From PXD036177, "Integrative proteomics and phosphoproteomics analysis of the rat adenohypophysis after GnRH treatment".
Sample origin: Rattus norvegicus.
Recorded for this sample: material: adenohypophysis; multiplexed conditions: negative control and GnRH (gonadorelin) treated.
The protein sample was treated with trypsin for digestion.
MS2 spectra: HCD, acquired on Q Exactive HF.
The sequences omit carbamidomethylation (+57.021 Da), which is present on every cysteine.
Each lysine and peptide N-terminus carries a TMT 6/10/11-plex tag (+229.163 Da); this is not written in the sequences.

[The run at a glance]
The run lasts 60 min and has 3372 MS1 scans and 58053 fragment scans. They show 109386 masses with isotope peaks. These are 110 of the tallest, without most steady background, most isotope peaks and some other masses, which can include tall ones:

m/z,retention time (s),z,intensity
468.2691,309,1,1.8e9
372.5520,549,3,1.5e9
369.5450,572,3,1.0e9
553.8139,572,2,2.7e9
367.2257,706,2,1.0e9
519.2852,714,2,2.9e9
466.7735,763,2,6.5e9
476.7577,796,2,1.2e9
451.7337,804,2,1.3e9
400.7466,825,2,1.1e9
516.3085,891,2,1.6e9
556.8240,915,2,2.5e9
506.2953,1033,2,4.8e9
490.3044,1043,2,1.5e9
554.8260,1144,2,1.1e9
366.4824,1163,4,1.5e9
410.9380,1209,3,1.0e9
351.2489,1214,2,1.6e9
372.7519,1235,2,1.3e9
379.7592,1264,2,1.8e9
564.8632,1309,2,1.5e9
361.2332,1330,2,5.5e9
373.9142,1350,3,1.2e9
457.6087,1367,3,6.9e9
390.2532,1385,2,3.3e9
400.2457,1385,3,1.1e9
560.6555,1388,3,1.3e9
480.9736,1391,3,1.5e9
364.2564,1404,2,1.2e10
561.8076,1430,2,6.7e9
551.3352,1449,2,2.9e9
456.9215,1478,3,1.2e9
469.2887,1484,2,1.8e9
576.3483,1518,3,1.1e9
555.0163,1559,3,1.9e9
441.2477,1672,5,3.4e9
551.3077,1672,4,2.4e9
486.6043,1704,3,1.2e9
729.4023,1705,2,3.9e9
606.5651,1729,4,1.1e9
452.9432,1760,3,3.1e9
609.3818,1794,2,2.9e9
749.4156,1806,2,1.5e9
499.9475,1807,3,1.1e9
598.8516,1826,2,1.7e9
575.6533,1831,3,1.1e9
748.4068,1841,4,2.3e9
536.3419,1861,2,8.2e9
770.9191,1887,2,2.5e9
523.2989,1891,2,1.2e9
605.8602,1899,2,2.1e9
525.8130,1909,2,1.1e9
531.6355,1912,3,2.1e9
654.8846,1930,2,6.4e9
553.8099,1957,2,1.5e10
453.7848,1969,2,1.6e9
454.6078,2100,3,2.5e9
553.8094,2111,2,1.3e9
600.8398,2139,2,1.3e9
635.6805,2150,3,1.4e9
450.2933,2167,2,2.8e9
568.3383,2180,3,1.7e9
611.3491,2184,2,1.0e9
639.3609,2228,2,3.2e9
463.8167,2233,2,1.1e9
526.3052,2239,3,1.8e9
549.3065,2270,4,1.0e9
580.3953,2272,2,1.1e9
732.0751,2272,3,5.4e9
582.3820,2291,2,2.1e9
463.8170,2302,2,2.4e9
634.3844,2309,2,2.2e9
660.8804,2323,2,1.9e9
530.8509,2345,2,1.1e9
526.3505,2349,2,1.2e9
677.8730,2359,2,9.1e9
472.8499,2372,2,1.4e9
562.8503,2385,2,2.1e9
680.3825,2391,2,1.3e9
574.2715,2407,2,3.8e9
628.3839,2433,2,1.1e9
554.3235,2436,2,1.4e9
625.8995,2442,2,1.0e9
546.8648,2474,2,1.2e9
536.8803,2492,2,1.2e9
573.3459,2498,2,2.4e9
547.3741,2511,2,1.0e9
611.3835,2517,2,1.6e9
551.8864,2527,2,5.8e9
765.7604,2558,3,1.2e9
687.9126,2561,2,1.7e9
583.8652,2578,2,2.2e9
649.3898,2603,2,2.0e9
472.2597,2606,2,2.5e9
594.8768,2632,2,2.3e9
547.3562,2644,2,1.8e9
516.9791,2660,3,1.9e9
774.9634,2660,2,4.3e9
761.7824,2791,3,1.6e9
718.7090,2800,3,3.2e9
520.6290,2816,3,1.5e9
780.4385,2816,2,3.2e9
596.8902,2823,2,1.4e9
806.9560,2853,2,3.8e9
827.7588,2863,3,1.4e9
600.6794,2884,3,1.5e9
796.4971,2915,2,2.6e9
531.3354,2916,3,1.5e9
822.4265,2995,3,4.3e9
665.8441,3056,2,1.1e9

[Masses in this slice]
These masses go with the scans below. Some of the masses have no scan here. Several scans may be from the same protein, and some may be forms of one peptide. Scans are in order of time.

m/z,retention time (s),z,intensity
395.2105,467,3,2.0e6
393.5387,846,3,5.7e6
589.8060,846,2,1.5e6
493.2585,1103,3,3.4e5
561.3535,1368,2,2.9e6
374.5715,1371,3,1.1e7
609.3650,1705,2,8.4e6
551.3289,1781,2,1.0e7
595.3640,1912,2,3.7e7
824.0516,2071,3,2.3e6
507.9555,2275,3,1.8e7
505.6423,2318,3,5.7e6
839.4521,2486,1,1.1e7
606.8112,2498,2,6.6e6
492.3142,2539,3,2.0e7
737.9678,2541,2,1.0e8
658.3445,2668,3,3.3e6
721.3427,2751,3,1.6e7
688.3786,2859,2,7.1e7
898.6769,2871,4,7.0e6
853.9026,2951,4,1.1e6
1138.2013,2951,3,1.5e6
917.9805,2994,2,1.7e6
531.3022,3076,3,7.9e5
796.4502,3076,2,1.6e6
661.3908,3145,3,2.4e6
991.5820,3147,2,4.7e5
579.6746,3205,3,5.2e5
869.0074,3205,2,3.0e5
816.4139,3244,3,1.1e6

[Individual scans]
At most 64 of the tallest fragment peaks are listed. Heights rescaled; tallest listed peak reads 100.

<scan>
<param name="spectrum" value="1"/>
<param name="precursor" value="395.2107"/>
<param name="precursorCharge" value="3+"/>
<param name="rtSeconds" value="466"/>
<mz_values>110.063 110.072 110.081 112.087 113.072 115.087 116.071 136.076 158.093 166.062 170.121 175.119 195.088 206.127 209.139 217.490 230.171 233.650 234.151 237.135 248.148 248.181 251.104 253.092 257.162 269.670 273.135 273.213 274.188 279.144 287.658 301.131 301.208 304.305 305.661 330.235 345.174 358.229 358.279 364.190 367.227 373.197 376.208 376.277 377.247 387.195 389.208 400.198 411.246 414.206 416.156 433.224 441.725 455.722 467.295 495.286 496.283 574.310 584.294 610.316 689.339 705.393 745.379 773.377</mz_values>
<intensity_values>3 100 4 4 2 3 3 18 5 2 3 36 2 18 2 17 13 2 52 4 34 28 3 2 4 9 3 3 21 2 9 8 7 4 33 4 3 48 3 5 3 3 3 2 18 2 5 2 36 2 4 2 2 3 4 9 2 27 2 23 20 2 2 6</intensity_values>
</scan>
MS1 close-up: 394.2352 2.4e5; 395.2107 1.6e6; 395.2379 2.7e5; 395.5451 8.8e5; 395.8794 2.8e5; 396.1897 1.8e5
Peak labels: {"imm. H": 110.072, "imm. R-NH3": 112.087, "imm. Y": 136.076, "y1-NH3": 158.093, "y1": 175.119, "internal GH": 195.088, "y3++": 206.127, "internal HV-CO": 209.139, "tag ion": 230.171, "internal HV": 237.135, "b3++": 248.148, "internal HD": 253.092, "y2-NH3": 257.162, "internal YH-CO": 273.135, "a1": 273.213, "y2": 274.188, "y4-NH3++": 279.144, "y4++": 287.658, "internal YH": 301.131, "b1": 301.208, "b4++": 305.661, "a2": 330.235, "y5++": 345.174, "b2": 358.229, "b5++": 387.195, "precursor-H2O+++": 389.208, "internal YHV": 400.198, "y3": 411.246, "internal HDY": 416.156, "b6++": 455.722, "a3": 467.295, "b3": 495.286, "y4": 574.310, "b4": 610.316, "y5": 689.339, "a5": 745.379, "b5": 773.377}
Putative IDs:
1) AGHDYHVR - 99%
Protein: Zinc finger protein 512B (Zfp512b, A0A8I6AJD9)

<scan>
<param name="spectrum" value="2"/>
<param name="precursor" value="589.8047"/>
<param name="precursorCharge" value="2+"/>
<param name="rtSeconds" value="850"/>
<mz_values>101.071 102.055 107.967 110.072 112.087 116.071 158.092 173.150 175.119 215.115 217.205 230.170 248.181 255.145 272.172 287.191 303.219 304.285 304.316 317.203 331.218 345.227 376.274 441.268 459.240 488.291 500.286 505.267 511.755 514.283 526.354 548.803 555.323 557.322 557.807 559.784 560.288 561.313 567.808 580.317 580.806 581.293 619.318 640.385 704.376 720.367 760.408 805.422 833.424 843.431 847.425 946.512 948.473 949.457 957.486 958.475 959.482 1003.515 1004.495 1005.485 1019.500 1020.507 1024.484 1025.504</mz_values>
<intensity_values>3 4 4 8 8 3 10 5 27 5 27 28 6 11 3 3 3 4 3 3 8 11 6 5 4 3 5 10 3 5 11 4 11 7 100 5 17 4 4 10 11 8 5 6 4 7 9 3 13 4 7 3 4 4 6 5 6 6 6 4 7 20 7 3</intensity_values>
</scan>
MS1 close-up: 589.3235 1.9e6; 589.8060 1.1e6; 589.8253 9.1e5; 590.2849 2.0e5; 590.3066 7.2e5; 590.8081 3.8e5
Peak labels: {"imm. Q": 101.071, "imm. R-NH3": 112.087, "y1-NH3": 158.092, "y1": 175.119, "tag ion": 230.170, "y2-NH3": 255.145, "y2": 272.172, "b1": 317.203, "y4-H2O": 514.283, "y5-CH4SO": 555.323, "precursor-CH4SO++": 557.807, "b3": 560.288, "precursor-H2O++": 580.806, "precursor-NH3++": 581.293, "y5": 619.318, "b5": 760.408, "b7": 1004.495}
Putative IDs:
1) SQDSLM(+15.99)PR - 98%
Protein: Zinc finger protein 512B (Zfp512b, A0A8I6AJD9)

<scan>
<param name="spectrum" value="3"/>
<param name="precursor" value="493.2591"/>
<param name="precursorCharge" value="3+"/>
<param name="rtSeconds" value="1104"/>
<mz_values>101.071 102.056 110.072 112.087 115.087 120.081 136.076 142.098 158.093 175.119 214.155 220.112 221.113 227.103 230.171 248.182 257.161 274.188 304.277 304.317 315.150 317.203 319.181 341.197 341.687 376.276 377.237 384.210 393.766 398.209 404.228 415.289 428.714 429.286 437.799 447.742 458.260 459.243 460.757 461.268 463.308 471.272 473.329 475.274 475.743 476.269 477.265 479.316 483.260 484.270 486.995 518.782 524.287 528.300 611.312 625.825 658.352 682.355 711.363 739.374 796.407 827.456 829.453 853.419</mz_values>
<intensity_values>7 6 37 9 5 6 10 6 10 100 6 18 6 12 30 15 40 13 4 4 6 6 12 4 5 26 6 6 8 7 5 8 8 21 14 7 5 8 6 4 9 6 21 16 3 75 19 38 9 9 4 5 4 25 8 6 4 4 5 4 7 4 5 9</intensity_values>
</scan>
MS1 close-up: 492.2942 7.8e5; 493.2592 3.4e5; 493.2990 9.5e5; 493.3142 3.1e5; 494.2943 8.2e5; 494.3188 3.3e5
Peak labels: {"imm. R-NH3": 112.087, "imm. Y": 136.076, "y1-NH3": 158.093, "y1": 175.119, "tag ion": 230.171, "y2-NH3": 257.161, "y2": 274.188, "b1": 317.203, "b3": 471.272, "y10++": 475.743, "y4": 524.287, "b4": 528.300, "y5": 611.312, "y6": 682.355, "y7": 739.374, "b8": 796.407, "y9": 853.419}
Putative IDs:
1) SPGGPGGGASYSVR - 99%
Protein: SH3 and multiple ankyrin repeat domains protein 3 (Shank3, Q9JLU4)

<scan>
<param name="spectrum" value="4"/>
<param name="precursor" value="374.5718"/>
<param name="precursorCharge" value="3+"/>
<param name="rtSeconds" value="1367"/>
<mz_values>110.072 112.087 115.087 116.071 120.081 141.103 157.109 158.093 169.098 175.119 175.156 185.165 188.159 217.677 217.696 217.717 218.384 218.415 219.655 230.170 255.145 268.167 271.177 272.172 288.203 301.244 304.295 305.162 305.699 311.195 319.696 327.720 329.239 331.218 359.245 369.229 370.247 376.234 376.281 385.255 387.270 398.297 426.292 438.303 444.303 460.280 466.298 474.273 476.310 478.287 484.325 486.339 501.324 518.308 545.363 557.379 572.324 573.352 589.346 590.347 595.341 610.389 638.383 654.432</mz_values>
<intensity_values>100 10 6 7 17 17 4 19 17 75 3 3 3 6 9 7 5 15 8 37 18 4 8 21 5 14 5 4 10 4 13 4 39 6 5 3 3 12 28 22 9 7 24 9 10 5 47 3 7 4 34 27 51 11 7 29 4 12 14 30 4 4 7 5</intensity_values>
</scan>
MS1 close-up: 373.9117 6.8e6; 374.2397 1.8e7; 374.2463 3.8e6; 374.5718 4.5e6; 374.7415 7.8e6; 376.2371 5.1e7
Peak labels: {"imm. H": 110.072, "imm. R-NH3": 112.087, "y1-H2O": 157.109, "y1-NH3": 158.093, "y1": 175.119, "tag ion": 230.170, "y2-NH3": 255.145, "y2": 272.172, "y5++": 311.195, "b4++": 319.696, "b1": 331.218, "b5++": 369.229, "y3": 385.255, "b2-H2O": 426.292, "b2": 444.303, "y4": 484.325, "b3": 501.324, "a4": 610.389, "b4": 638.383}
Putative IDs:
1) TLGHVIPR - 99%
Protein: 5'-3' exoribonuclease (Xrn2, A6K799)
Probable second peptide in the scan: VHPAVVIR (3+, m/z 373.91): y2 288.203, y3 387.270, b2 466.298, y4 486.339, y5 557.379, y6 654.432

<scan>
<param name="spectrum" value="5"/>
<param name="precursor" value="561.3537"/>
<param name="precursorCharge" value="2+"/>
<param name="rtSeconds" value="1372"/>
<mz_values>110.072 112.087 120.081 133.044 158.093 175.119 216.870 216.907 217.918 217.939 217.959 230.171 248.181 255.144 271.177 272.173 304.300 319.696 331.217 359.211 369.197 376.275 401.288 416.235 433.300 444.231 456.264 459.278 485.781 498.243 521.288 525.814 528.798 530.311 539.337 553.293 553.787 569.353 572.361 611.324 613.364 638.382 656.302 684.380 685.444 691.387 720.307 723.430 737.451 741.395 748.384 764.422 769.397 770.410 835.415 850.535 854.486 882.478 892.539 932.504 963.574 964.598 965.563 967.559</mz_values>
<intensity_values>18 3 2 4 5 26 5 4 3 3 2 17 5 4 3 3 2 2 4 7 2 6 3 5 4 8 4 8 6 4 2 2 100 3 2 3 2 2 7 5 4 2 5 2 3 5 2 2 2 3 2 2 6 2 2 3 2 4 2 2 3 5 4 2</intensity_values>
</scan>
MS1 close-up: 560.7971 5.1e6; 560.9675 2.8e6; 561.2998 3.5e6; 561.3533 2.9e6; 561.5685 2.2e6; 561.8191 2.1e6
The same neutral mass as scan 4, at another charge and at about the same time. Recurring here: scan 4's b1, b4, b4++, y1 and y2.
Peak labels: {"imm. H": 110.072, "imm. R-NH3": 112.087, "y1-NH3": 158.093, "y1": 175.119, "tag ion": 230.171, "y2-NH3": 255.144, "y2": 272.173, "b4++": 319.696, "b1": 331.217, "b4": 638.382, "b5": 737.451, "b6": 850.535}
Putative IDs:
1) TLGHVIPR - 98%
Protein: 5'-3' exoribonuclease (Xrn2, A6K799)

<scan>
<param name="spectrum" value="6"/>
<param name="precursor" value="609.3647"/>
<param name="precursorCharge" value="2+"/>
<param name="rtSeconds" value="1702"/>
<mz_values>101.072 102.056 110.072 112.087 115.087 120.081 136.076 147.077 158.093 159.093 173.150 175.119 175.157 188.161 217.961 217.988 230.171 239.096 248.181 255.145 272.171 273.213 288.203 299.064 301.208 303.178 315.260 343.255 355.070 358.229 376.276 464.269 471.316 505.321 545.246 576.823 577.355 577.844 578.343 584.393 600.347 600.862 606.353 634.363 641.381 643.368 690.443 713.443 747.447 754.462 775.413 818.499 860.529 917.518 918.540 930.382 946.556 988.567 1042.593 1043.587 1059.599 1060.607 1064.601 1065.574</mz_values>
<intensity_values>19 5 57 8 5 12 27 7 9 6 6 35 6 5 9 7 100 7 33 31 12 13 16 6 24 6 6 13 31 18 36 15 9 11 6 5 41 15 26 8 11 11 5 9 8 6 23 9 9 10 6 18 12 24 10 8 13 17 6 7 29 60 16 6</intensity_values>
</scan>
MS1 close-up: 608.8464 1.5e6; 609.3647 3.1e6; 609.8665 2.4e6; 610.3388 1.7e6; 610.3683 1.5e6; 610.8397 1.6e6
Peak labels: {"imm. Q": 101.072, "imm. R-NH3": 112.087, "imm. Y": 136.076, "y1-NH3": 158.093, "y1": 175.119, "tag ion": 230.171, "y2-NH3": 255.145, "y2": 272.171, "a1": 273.213, "b1": 301.208, "b2": 464.269, "b3": 577.355, "precursor-H2O++": 600.347, "precursor-NH3++": 600.862, "y5": 641.381, "b4": 690.443, "y6": 754.462, "b5": 818.499, "y7": 917.518, "b6": 946.556}
Putative IDs:
1) AYIIQQPR - 99%
Protein: Death associated protein-like 1 (Dapl1, F7FMI3)

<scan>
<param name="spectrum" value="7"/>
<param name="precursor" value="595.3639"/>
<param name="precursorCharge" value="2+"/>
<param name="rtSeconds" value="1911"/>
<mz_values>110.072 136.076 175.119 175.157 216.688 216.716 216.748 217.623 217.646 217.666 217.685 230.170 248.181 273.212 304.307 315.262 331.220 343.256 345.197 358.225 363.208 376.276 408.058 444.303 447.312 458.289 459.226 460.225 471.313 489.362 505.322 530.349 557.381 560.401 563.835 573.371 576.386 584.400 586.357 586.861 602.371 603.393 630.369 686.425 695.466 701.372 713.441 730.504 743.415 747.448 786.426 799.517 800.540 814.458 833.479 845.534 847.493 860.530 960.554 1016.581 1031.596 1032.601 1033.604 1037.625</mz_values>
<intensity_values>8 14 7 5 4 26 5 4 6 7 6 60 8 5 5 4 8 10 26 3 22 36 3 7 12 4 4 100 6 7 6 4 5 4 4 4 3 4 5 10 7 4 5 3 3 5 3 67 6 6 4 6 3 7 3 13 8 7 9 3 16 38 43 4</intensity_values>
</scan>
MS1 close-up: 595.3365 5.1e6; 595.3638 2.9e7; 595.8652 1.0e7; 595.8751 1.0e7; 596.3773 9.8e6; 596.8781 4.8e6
Peak labels: no assignments
Putative IDs: unassigned

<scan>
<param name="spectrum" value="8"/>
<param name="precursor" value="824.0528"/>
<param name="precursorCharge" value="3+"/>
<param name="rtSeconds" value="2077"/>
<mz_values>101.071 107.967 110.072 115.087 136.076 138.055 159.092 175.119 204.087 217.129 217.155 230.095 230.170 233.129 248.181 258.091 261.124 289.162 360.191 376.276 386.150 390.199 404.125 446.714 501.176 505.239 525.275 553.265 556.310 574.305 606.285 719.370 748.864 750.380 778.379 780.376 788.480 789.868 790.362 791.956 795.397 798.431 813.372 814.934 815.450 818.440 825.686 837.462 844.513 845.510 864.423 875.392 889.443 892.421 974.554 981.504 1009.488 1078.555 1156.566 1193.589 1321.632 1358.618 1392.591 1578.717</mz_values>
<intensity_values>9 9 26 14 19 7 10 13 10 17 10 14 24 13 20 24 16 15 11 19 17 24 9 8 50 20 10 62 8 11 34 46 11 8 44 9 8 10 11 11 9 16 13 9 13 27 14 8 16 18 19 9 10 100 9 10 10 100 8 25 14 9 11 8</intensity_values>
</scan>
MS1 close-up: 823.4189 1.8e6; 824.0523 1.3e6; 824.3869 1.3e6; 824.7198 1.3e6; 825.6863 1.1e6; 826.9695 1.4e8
Peak labels: {"imm. Q": 101.071, "imm. Y": 136.076, "y1": 175.119, "internal PC-CO": 230.095, "tag ion": 230.170, "internal YP-CO": 233.129, "internal PC": 258.091, "internal YP": 261.124, "y2": 289.162, "y6++": 360.191, "internal PCQ": 386.150, "b1": 390.199, "internal CQD": 404.125, "internal PCQD": 501.176, "y4": 505.239, "a2": 525.275, "b2": 553.265, "y5": 606.285, "y6": 719.370, "a4": 750.380, "b4": 778.379, "y13++": 789.868, "y13++ isotope": 790.362, "y7": 818.440, "a5": 864.423, "b5-NH3": 875.392, "b5": 892.421, "y8": 981.504, "y9": 1078.555, "y10": 1193.589, "y11": 1321.632, "b9": 1392.591, "y13": 1578.717}
Putative IDs:
1) CYPQNPCQDPYVLTSENR - 99%
Protein: EGF-containing fibulin-like extracellular matrix protein 1 (Efemp1, O35568)

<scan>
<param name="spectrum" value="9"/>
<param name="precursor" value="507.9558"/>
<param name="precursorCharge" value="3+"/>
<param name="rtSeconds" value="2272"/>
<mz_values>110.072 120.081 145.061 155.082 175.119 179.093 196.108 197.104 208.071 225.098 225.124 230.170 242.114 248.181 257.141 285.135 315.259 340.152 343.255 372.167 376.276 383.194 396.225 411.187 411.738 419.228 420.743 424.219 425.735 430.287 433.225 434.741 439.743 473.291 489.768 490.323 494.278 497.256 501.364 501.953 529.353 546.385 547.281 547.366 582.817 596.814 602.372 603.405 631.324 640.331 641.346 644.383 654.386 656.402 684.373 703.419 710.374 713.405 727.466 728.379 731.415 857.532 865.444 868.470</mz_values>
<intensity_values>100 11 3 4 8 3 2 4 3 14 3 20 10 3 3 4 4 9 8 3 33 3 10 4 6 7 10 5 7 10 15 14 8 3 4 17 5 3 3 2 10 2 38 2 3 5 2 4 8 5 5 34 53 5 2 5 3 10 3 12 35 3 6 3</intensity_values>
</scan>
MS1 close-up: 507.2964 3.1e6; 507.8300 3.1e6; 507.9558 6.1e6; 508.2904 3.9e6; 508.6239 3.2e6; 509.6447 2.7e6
Peak labels: {"imm. H": 110.072, "imm. F": 120.081, "internal SH-CO": 197.104, "internal SH": 225.098, "tag ion": 230.170, "internal HF-CO": 257.141, "internal HF": 285.135, "a1": 315.259, "b1": 343.255, "internal SHF": 372.167, "y1": 376.276, "y4++": 396.225, "b6-H2O++": 425.735, "b2": 430.287, "b6++": 434.741, "y5++": 439.743, "y6++": 497.256, "a3": 501.364, "precursor-H2O+++": 501.953, "b3": 529.353, "b4": 644.383, "y3": 654.386, "a5": 703.419, "b5-H2O": 713.405, "b5": 731.415, "b6": 868.470}
Putative IDs:
1) LSVN(+0.98)SHFMK - 99%
Protein: Acyl carrier protein (Ndufab1, A6I8V9)

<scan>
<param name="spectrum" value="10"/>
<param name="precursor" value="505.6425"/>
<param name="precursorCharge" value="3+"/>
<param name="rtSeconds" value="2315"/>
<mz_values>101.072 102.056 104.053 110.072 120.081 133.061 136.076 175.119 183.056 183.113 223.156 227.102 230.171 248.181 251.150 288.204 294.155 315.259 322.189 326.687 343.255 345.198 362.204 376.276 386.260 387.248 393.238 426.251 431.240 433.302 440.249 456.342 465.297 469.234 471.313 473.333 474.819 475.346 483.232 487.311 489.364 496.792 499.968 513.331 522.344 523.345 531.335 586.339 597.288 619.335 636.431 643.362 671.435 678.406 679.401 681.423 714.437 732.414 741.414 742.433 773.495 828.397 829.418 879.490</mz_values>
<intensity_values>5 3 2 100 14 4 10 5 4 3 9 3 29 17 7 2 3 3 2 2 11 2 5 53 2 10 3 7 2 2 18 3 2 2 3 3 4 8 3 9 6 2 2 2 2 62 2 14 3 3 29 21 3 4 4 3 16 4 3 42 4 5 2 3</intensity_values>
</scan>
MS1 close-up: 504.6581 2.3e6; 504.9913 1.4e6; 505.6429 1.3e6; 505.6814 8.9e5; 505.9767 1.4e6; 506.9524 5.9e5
Peak labels: {"imm. Q": 101.072, "imm. H": 110.072, "imm. F": 120.081, "internal HI-CO": 223.156, "tag ion": 230.171, "internal HI": 251.150, "internal GVH": 294.155, "a1": 315.259, "b1": 343.255, "y1": 376.276, "y4++": 387.248, "b6-H2O++": 431.240, "b6++": 440.249, "y6++": 465.297, "b2": 471.313, "b7++": 496.792, "precursor-NH3+++": 499.968, "y2": 523.345, "b3": 586.339, "y3": 636.431, "b4": 643.362, "a5": 714.437, "b5": 742.433, "y4": 773.495, "b6": 879.490}
Putative IDs:
1) LQDGVHIFK - 99%
Protein: U3 small nucleolar RNA-associated protein 11 (Utp11, A6IS47)

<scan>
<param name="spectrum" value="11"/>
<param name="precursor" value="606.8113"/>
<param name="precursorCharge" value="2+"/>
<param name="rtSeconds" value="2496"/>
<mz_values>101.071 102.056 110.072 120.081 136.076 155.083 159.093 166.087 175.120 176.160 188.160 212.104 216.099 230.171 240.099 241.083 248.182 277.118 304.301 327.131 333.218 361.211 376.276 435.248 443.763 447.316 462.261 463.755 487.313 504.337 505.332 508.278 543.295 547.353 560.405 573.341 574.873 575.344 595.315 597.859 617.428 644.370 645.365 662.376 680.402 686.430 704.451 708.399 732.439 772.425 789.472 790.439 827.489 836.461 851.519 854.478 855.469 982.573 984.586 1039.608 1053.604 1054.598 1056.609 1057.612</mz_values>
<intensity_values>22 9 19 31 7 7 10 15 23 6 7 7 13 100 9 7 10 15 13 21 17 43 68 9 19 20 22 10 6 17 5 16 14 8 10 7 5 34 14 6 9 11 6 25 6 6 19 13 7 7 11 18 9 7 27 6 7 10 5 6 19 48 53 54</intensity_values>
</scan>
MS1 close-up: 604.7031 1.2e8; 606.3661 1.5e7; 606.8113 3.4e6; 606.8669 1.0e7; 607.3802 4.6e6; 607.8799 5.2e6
Peak labels: {"imm. Q": 101.071, "imm. E": 102.056, "imm. F": 120.081, "y1": 166.087, "tag ion": 230.171, "y2-H2O": 277.118, "a1": 333.218, "b1": 361.211, "b2": 462.261, "a3": 547.353, "b3": 575.344, "b4-H2O": 644.370, "b4": 662.376, "b5-H2O": 772.425, "b5": 790.439}
Putative IDs:
1) MTISQQEF - 99%
Protein: 26S proteasome non-ATPase regulatory subunit 4 (Psmd4, A6K2U1)

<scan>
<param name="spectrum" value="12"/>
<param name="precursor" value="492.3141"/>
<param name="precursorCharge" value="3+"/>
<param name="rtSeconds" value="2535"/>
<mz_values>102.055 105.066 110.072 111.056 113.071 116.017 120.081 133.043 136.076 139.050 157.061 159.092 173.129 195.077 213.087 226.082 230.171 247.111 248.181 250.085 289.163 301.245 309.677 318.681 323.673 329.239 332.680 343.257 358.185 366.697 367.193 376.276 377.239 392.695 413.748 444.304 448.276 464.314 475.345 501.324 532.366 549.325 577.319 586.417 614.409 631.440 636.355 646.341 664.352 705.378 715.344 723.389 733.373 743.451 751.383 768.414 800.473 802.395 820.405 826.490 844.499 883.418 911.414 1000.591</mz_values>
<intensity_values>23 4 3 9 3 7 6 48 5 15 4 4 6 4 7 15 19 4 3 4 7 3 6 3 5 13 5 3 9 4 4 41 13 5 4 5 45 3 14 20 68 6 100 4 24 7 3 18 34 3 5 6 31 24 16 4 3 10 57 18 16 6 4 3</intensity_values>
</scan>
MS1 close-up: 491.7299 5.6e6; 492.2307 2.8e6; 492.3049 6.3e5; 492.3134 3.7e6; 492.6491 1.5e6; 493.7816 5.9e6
Peak labels: {"imm. E": 102.055, "tag ion": 230.171, "y1": 376.276, "b2": 444.304, "y2": 475.345, "b3": 501.324, "y3": 532.366, "a4": 586.417, "b4": 614.409, "y4": 631.440, "b5": 743.451, "b6-H2O": 826.490, "b6": 844.499, "b8": 1000.591}
Putative IDs:
1) TIGLETVGVK - 99%
Protein: Thioredoxin reductase 1, cytoplasmic (Txnrd1, O89049)

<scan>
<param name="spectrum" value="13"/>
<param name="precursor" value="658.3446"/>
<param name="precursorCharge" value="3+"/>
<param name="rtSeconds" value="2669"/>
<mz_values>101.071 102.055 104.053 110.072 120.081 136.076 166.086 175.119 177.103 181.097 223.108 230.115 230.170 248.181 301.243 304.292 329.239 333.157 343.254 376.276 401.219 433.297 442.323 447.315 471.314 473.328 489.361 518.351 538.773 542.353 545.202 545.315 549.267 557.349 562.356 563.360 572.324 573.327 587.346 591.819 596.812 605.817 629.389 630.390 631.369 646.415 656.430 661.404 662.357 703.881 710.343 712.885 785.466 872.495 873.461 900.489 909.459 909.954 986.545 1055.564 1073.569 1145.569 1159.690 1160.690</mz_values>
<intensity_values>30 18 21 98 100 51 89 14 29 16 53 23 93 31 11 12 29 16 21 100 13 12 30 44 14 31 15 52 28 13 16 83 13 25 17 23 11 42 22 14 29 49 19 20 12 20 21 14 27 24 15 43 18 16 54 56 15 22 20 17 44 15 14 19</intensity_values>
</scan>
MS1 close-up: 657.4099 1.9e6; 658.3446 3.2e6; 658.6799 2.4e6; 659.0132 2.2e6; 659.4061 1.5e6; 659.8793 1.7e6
Peak labels: {"imm. Q": 101.071, "imm. E": 102.055, "imm. H": 110.072, "imm. F": 120.081, "y1": 166.086, "y2": 223.108, "tag ion": 230.170, "y3-H2O": 333.157, "b2": 471.314, "b3": 542.353, "y5": 549.267, "b9-H2O++": 596.812, "b9++": 605.817, "b4": 629.389, "b10++": 662.357, "b11-H2O++": 703.881, "b11++": 712.885, "b6": 873.461, "b7": 986.545, "b8-H2O": 1055.564, "b8": 1073.569}
Putative IDs:
1) QLASEDISHITPTQGF - 98%
Protein: ADP-ribosylation factor-like protein 3 (Arl3, P37996)

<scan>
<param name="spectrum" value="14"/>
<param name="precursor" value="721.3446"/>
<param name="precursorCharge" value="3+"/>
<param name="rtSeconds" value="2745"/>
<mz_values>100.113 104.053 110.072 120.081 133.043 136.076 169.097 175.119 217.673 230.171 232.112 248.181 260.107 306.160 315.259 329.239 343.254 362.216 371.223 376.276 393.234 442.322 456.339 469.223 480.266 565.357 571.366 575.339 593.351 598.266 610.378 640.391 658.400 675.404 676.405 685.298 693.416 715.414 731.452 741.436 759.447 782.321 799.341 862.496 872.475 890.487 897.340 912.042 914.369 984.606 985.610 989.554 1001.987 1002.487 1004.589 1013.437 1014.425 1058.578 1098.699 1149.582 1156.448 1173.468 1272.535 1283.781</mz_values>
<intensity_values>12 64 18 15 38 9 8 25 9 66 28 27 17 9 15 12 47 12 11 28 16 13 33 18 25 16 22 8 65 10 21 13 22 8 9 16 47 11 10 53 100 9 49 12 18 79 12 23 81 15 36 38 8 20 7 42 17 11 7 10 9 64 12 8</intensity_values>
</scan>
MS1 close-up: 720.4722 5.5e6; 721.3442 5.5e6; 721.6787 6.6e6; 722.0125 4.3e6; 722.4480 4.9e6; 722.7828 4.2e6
Peak labels: {"imm. M": 104.053, "imm. C(cam)": 133.043, "imm. Y": 136.076, "y1": 175.119, "tag ion": 230.171, "internal VC-CO": 232.112, "internal VC": 260.107, "y2": 306.160, "b1": 329.239, "b2": 442.322, "y3": 469.223, "b3": 571.366, "y4": 598.266, "b4-H2O": 640.391, "b4": 658.400, "y5": 685.298, "a5": 731.452, "b5-H2O": 741.436, "b5": 759.447, "y6-NH3": 782.321, "y6": 799.341, "a6": 862.496, "b6-H2O": 872.475, "b6": 890.487, "y7-NH3": 897.340, "y7": 914.369, "b7": 989.554, "y8": 1013.437, "b8": 1149.582, "y9-NH3": 1156.448, "y9": 1173.468, "y10": 1272.535}
Putative IDs:
1) VLESTMVCVDNSEYMR - 99%
Protein: 26S proteasome non-ATPase regulatory subunit 4 (Psmd4, A6K2U1)

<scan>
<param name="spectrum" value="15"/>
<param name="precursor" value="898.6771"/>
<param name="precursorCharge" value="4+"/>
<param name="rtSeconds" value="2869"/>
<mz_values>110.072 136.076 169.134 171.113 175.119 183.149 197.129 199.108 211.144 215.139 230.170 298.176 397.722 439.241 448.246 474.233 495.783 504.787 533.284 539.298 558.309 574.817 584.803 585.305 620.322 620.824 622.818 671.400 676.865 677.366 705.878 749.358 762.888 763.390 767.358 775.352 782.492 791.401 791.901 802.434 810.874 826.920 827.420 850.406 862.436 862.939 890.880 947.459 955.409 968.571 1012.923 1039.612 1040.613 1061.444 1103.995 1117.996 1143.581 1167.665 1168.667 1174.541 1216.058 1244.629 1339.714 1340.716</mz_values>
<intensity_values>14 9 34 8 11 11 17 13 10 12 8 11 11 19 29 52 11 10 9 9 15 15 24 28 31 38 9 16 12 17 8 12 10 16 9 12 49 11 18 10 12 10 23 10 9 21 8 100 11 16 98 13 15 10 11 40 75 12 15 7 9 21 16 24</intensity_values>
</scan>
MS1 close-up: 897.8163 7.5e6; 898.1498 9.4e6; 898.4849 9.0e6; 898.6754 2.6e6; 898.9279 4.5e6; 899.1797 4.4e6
Peak labels: {"imm. H": 110.072, "imm. Y": 136.076, "internal PV-CO": 169.134, "internal TP-CO": 171.113, "y1": 175.119, "internal PL-CO": 183.149, "internal PV": 197.129, "internal TP": 199.108, "internal PL": 211.144, "internal IT": 215.139, "tag ion": 230.170, "internal TPV": 298.176, "y8++": 474.233, "y4": 533.284, "b4": 558.309, "y11++": 622.818, "y6": 749.358, "b12++": 775.352, "b6": 802.434, "b13++": 810.874, "y7": 850.406, "b14++": 890.880, "y8": 947.459, "b15++": 955.409, "b16++": 1012.923, "b17++": 1061.444, "b18++": 1117.996, "y10": 1143.581, "b19++": 1174.541, "b20-H2O++": 1216.058, "y11": 1244.629, "y12-H2O": 1339.714, "y12-H2O isotope": 1340.716}
Putative IDs:
1) AAADLMTYCDAHACEDPLITPVPTSENPFR - 99%
Protein: Guanine nucleotide-binding protein subunit gamma (Gng3, A6HZV1)
Probable second peptide in the scan: QIEGHTICALGDGAAWPVQGLIR (3+, m/z 897.82): y7 782.492, y8 968.571, y9 1039.612, y11 1167.665

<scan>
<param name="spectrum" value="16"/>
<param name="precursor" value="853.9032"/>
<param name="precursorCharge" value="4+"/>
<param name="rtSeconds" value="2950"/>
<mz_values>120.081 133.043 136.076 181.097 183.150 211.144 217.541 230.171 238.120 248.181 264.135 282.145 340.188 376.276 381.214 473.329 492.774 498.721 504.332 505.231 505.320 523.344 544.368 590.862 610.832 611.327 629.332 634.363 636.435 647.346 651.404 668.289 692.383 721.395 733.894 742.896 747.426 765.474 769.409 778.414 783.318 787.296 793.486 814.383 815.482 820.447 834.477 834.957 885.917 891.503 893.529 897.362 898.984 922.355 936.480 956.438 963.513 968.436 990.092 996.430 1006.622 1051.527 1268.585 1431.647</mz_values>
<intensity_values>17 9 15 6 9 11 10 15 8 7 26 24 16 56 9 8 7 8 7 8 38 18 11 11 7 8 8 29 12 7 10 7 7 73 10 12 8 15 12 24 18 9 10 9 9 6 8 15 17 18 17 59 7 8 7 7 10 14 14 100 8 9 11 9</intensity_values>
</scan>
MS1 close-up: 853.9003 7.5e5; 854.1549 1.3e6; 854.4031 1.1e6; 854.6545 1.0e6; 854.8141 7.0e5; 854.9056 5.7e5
Peak labels: {"imm. F": 120.081, "imm. C(cam)": 133.043, "imm. Y": 136.076, "internal PL-CO": 183.150, "internal PL": 211.144, "tag ion": 230.171, "internal PLE": 340.188, "y1": 376.276, "b2": 505.231, "y2": 505.320, "y3": 634.363, "b3": 668.289, "y4": 721.395, "b4": 783.318, "y5": 834.477, "y13++": 885.917, "y6": 891.503, "b5": 897.362, "a6": 968.436, "b6": 996.430, "y7": 1051.527, "y9": 1268.585, "y10": 1431.647}
Putative IDs:
1) CDYDNVPTTVFTPLEYGCCGLSEEK - 99%
Protein: Thioredoxin reductase 1, cytoplasmic (Txnrd1, O89049)

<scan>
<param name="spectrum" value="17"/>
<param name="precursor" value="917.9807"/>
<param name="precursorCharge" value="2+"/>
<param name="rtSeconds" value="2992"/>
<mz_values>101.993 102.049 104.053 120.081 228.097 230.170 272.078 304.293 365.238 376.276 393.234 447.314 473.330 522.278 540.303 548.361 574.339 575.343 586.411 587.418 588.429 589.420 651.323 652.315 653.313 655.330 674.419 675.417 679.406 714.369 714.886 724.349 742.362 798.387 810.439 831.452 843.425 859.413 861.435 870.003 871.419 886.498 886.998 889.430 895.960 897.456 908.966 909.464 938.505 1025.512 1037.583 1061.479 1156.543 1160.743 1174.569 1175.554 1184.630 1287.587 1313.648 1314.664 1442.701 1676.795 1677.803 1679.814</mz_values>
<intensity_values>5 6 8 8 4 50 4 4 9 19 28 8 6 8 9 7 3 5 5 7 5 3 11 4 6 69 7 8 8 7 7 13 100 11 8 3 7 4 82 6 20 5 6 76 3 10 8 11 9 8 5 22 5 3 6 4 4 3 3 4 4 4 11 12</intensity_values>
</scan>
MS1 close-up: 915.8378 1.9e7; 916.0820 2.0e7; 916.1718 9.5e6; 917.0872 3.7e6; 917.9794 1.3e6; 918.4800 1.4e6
Peak labels: {"imm. M": 104.053, "imm. F": 120.081, "tag ion": 230.170, "a1": 365.238, "y1": 376.276, "b1": 393.234, "y2": 447.314, "b2": 522.278, "y3": 548.361, "b3": 651.323, "y4": 679.406, "b4": 798.387, "y5": 810.439, "b5": 897.456, "precursor-H2O++": 908.966, "precursor-NH3++": 909.464, "y6": 938.505, "b6": 1025.512, "y7": 1037.583, "b7": 1156.543, "y8": 1184.630, "b8": 1287.587, "y10": 1442.701}
Putative IDs:
1) YEEFVQMMTAK - 99%
Protein: Calmodulin-1 (Calm1, P0DP29)

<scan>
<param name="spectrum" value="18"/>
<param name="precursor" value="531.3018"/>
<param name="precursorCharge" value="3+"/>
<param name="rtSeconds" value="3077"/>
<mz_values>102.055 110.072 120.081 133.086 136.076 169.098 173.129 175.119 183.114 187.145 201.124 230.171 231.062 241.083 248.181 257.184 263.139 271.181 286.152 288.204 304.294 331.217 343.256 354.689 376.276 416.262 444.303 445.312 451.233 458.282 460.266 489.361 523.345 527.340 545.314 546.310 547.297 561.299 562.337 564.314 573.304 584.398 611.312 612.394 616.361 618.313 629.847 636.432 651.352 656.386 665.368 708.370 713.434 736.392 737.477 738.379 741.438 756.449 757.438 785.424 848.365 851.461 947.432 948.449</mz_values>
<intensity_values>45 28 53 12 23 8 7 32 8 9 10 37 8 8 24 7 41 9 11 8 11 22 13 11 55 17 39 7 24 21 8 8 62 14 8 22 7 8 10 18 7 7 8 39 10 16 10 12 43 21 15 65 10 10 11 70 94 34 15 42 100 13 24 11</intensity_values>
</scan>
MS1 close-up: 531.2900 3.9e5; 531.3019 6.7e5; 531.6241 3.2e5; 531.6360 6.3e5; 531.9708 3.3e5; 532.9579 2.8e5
Peak labels: {"imm. E": 102.055, "imm. F": 120.081, "y1": 175.119, "tag ion": 230.171, "y2-H2O": 286.152, "b1": 343.256, "b2": 444.303, "y3": 451.233, "b3-H2O": 523.345, "y4-H2O": 546.310, "y4": 564.314, "a4": 584.398, "b4": 612.394, "y5": 651.352, "y6": 738.379, "b5": 741.438, "y7": 851.461}
Putative IDs:
1) ITPAEISSLFER - 99%
Protein: SH3 and multiple ankyrin repeat domains protein 3 (Shank3, Q9JLU4)

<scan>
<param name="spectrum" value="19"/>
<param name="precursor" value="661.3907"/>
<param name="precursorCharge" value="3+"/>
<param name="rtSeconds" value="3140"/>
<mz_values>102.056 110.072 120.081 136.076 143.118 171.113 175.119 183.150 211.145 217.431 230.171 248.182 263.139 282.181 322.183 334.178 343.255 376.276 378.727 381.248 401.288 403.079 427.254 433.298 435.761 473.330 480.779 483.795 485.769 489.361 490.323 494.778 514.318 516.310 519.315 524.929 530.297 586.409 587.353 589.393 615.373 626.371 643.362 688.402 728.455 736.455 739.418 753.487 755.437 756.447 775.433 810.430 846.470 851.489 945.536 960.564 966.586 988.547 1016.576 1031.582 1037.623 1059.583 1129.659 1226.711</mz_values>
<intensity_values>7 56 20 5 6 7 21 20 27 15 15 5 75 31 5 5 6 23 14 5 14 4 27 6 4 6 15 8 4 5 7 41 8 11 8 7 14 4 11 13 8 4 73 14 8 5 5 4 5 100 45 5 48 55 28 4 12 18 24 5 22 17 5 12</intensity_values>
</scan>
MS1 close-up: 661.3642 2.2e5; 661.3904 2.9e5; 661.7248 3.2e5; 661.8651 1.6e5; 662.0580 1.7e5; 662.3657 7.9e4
Peak labels: {"imm. E": 102.056, "internal AV-CO": 143.118, "internal AV": 171.113, "y1": 175.119, "internal LP-CO": 183.150, "internal LP": 211.145, "tag ion": 230.171, "internal PLA": 282.181, "b1": 343.255, "internal PLAV": 381.248, "y3": 401.288, "b3": 514.318, "y4": 516.310, "y5": 587.353, "b4": 643.362, "y6": 688.402, "a5": 728.455, "b5-NH3": 739.418, "b5": 756.447, "y7": 775.433, "y8": 846.470, "y9": 945.536, "b7": 966.586, "y10": 1016.576, "b8": 1037.623, "y11": 1129.659, "y12": 1226.711}
Putative IDs:
1) LGNELPLAVASTADLIR - 99%
Protein: LAS1-like, ribosome biogenesis factor (Las1l, A0A096MJM8)

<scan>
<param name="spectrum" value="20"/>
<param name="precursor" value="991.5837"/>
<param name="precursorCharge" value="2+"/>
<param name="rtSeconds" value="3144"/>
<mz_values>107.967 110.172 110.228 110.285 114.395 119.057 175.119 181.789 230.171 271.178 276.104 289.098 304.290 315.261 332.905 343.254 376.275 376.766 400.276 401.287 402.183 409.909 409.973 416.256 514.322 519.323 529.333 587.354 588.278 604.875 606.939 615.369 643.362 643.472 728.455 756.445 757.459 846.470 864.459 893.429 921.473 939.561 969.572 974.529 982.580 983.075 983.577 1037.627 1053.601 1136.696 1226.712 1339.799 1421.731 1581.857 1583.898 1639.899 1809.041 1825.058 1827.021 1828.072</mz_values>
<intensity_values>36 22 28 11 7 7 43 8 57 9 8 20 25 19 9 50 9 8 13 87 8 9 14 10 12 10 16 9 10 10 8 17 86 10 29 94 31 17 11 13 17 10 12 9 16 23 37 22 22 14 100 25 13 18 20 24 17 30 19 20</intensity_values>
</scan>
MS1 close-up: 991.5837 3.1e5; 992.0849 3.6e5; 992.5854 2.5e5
Same neutral mass as scan 19, in a different charge state and at about the same time. Recurring here: that scan's b4, b5, b8, y1, y3, y5, y8 and y12.
Peak labels: {"y1": 175.119, "tag ion": 230.171, "y2-NH3": 271.178, "a1": 315.261, "b1": 343.254, "b2": 400.276, "y3": 401.287, "b3": 514.322, "y5": 587.354, "a4": 615.369, "b4": 643.362, "a5": 728.455, "b5": 756.445, "y8": 846.470, "precursor-H2O++": 982.580, "precursor-NH3++": 983.075, "precursor-NH3++ isotope": 983.577, "b8": 1037.627, "b9": 1136.696, "y12": 1226.712, "y13": 1339.799, "b14": 1581.857, "y16": 1639.899}
Putative IDs:
1) LGNELPLAVASTADLIR - 99%
Protein: LAS1-like, ribosome biogenesis factor (Las1l, A0A096MJM8)

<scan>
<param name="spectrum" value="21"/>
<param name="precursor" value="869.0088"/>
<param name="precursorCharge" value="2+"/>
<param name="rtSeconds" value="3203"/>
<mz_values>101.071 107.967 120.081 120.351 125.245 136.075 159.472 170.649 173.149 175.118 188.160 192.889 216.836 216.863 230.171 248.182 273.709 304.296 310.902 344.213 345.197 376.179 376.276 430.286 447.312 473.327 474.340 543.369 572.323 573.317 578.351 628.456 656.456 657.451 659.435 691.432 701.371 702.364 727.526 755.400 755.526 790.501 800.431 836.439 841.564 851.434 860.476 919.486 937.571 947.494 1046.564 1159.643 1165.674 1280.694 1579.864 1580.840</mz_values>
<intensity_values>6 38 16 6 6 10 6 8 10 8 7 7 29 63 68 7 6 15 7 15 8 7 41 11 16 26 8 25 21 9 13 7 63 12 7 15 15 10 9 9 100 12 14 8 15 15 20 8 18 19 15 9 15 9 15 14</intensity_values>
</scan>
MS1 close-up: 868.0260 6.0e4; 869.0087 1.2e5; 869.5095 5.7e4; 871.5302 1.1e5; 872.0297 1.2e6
Peak labels: {"imm. F": 120.081, "tag ion": 230.171, "b1": 344.213, "y1": 376.276, "y2-NH3": 430.286, "y2": 447.312, "b3": 572.323, "y3": 578.351, "y4": 691.432, "b4": 701.371, "y5": 790.501, "b5": 800.431, "precursor-NH3++": 860.476, "y6": 937.571, "b6": 947.494, "b7": 1046.564, "b8": 1159.643, "y8": 1165.674, "y9": 1280.694}
Putative IDs:
1) NIDEVFVLMAK - 99%
Protein: Ras-related protein Rab-19 (Rab19, Q5M7U5)

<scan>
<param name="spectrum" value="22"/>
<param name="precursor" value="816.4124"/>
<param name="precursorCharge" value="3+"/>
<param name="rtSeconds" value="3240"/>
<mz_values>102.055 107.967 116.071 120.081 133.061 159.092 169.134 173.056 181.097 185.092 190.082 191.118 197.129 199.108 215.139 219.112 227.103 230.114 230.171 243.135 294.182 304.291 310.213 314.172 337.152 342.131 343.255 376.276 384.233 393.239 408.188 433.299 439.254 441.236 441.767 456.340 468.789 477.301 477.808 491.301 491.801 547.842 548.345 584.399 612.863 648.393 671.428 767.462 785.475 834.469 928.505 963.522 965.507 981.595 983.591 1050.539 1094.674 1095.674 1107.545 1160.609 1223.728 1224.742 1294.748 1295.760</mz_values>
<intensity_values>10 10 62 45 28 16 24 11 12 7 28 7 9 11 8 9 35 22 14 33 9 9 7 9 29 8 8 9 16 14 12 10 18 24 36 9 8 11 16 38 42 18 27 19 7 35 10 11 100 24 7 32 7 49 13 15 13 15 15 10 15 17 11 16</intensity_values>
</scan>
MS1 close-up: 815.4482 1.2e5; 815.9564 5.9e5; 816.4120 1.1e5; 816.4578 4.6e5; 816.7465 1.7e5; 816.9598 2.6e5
Peak labels: {"imm. E": 102.055, "y1": 116.071, "imm. F": 120.081, "imm. W": 159.092, "y2-H2O": 227.103, "tag ion": 230.171, "internal PED": 342.131, "y4-H2O": 441.236, "b4": 648.393, "b5": 834.469, "b6": 963.522, "b7": 1050.539}
Putative IDs:
1) FTGLWESGPEDQLTTPTLEP - 90%
Protein: Apolipoprotein C-III (Apoc3, P06759)

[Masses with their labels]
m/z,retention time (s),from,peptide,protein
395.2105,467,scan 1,AGHDYHVR,Zfp512b
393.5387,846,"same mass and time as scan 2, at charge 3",SQDSLM(+15.99)PR,Zfp512b
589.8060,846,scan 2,SQDSLM(+15.99)PR,Zfp512b
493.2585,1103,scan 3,SPGGPGGGASYSVR,Shank3
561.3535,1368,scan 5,TLGHVIPR,Xrn2
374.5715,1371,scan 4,TLGHVIPR,Xrn2
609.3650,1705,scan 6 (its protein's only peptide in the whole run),AYIIQQPR,Dapl1 (rests on one peptide)
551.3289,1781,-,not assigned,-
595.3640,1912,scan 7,not assigned,-
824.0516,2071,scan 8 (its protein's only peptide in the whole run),CYPQNPCQDPYVLTSENR,Efemp1 (rests on one peptide)
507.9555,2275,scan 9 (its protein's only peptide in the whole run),LSVN(+0.98)SHFMK,Ndufab1 (rests on one peptide)
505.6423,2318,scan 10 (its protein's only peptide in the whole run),LQDGVHIFK,Utp11 (rests on one peptide)
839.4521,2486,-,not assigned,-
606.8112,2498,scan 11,MTISQQEF,Psmd4
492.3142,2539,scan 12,TIGLETVGVK,Txnrd1
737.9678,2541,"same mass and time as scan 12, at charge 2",TIGLETVGVK,Txnrd1
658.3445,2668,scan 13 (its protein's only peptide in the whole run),QLASEDISHITPTQGF,Arl3 (rests on one peptide)
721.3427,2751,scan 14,VLESTMVCVDNSEYMR,Psmd4
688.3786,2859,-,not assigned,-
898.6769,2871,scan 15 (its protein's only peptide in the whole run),AAADLMTYCDAHACEDPLITPVPTSENPFR,Gng3 (rests on one peptide)
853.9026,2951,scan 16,CDYDNVPTTVFTPLEYGCCGLSEEK,Txnrd1
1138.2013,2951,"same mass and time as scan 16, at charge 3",CDYDNVPTTVFTPLEYGCCGLSEEK,Txnrd1
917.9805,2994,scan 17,YEEFVQMMTAK,Calm1
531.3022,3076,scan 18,ITPAEISSLFER,Shank3
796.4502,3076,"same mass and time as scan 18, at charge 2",ITPAEISSLFER,Shank3
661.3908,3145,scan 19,LGNELPLAVASTADLIR,Las1l
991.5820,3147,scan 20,LGNELPLAVASTADLIR,Las1l
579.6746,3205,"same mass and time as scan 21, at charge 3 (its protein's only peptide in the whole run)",NIDEVFVLMAK,Rab19 (rests on one peptide)
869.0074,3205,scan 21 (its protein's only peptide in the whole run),NIDEVFVLMAK,Rab19 (rests on one peptide)
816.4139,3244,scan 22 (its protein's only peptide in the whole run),FTGLWESGPEDQLTTPTLEP,Apoc3 (rests on one peptide)

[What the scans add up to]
- Scans 1 and 2: 2 peptides of Zinc finger protein 512B (Zfp512b, A0A8I6AJD9). These scans cover residues 776-783 and 957-964 of its 1025 residues.
- Scans 3 and 18: 2 peptides of SH3 and multiple ankyrin repeat domains protein 3 (Shank3, Q9JLU4). These scans cover residues 748-759 and 1561-1574 of its 1740 residues.
- Scans 11 and 14: 2 peptides of 26S proteasome non-ATPase regulatory subunit 4 (Psmd4, A6K2U1). These scans cover residues 2-17 and 266-273 of its 380 residues.
- Scans 12 and 16: 2 peptides of Thioredoxin reductase 1, cytoplasmic (Txnrd1, O89049). These scans cover residues 299-308 and 365-389 of its 499 residues.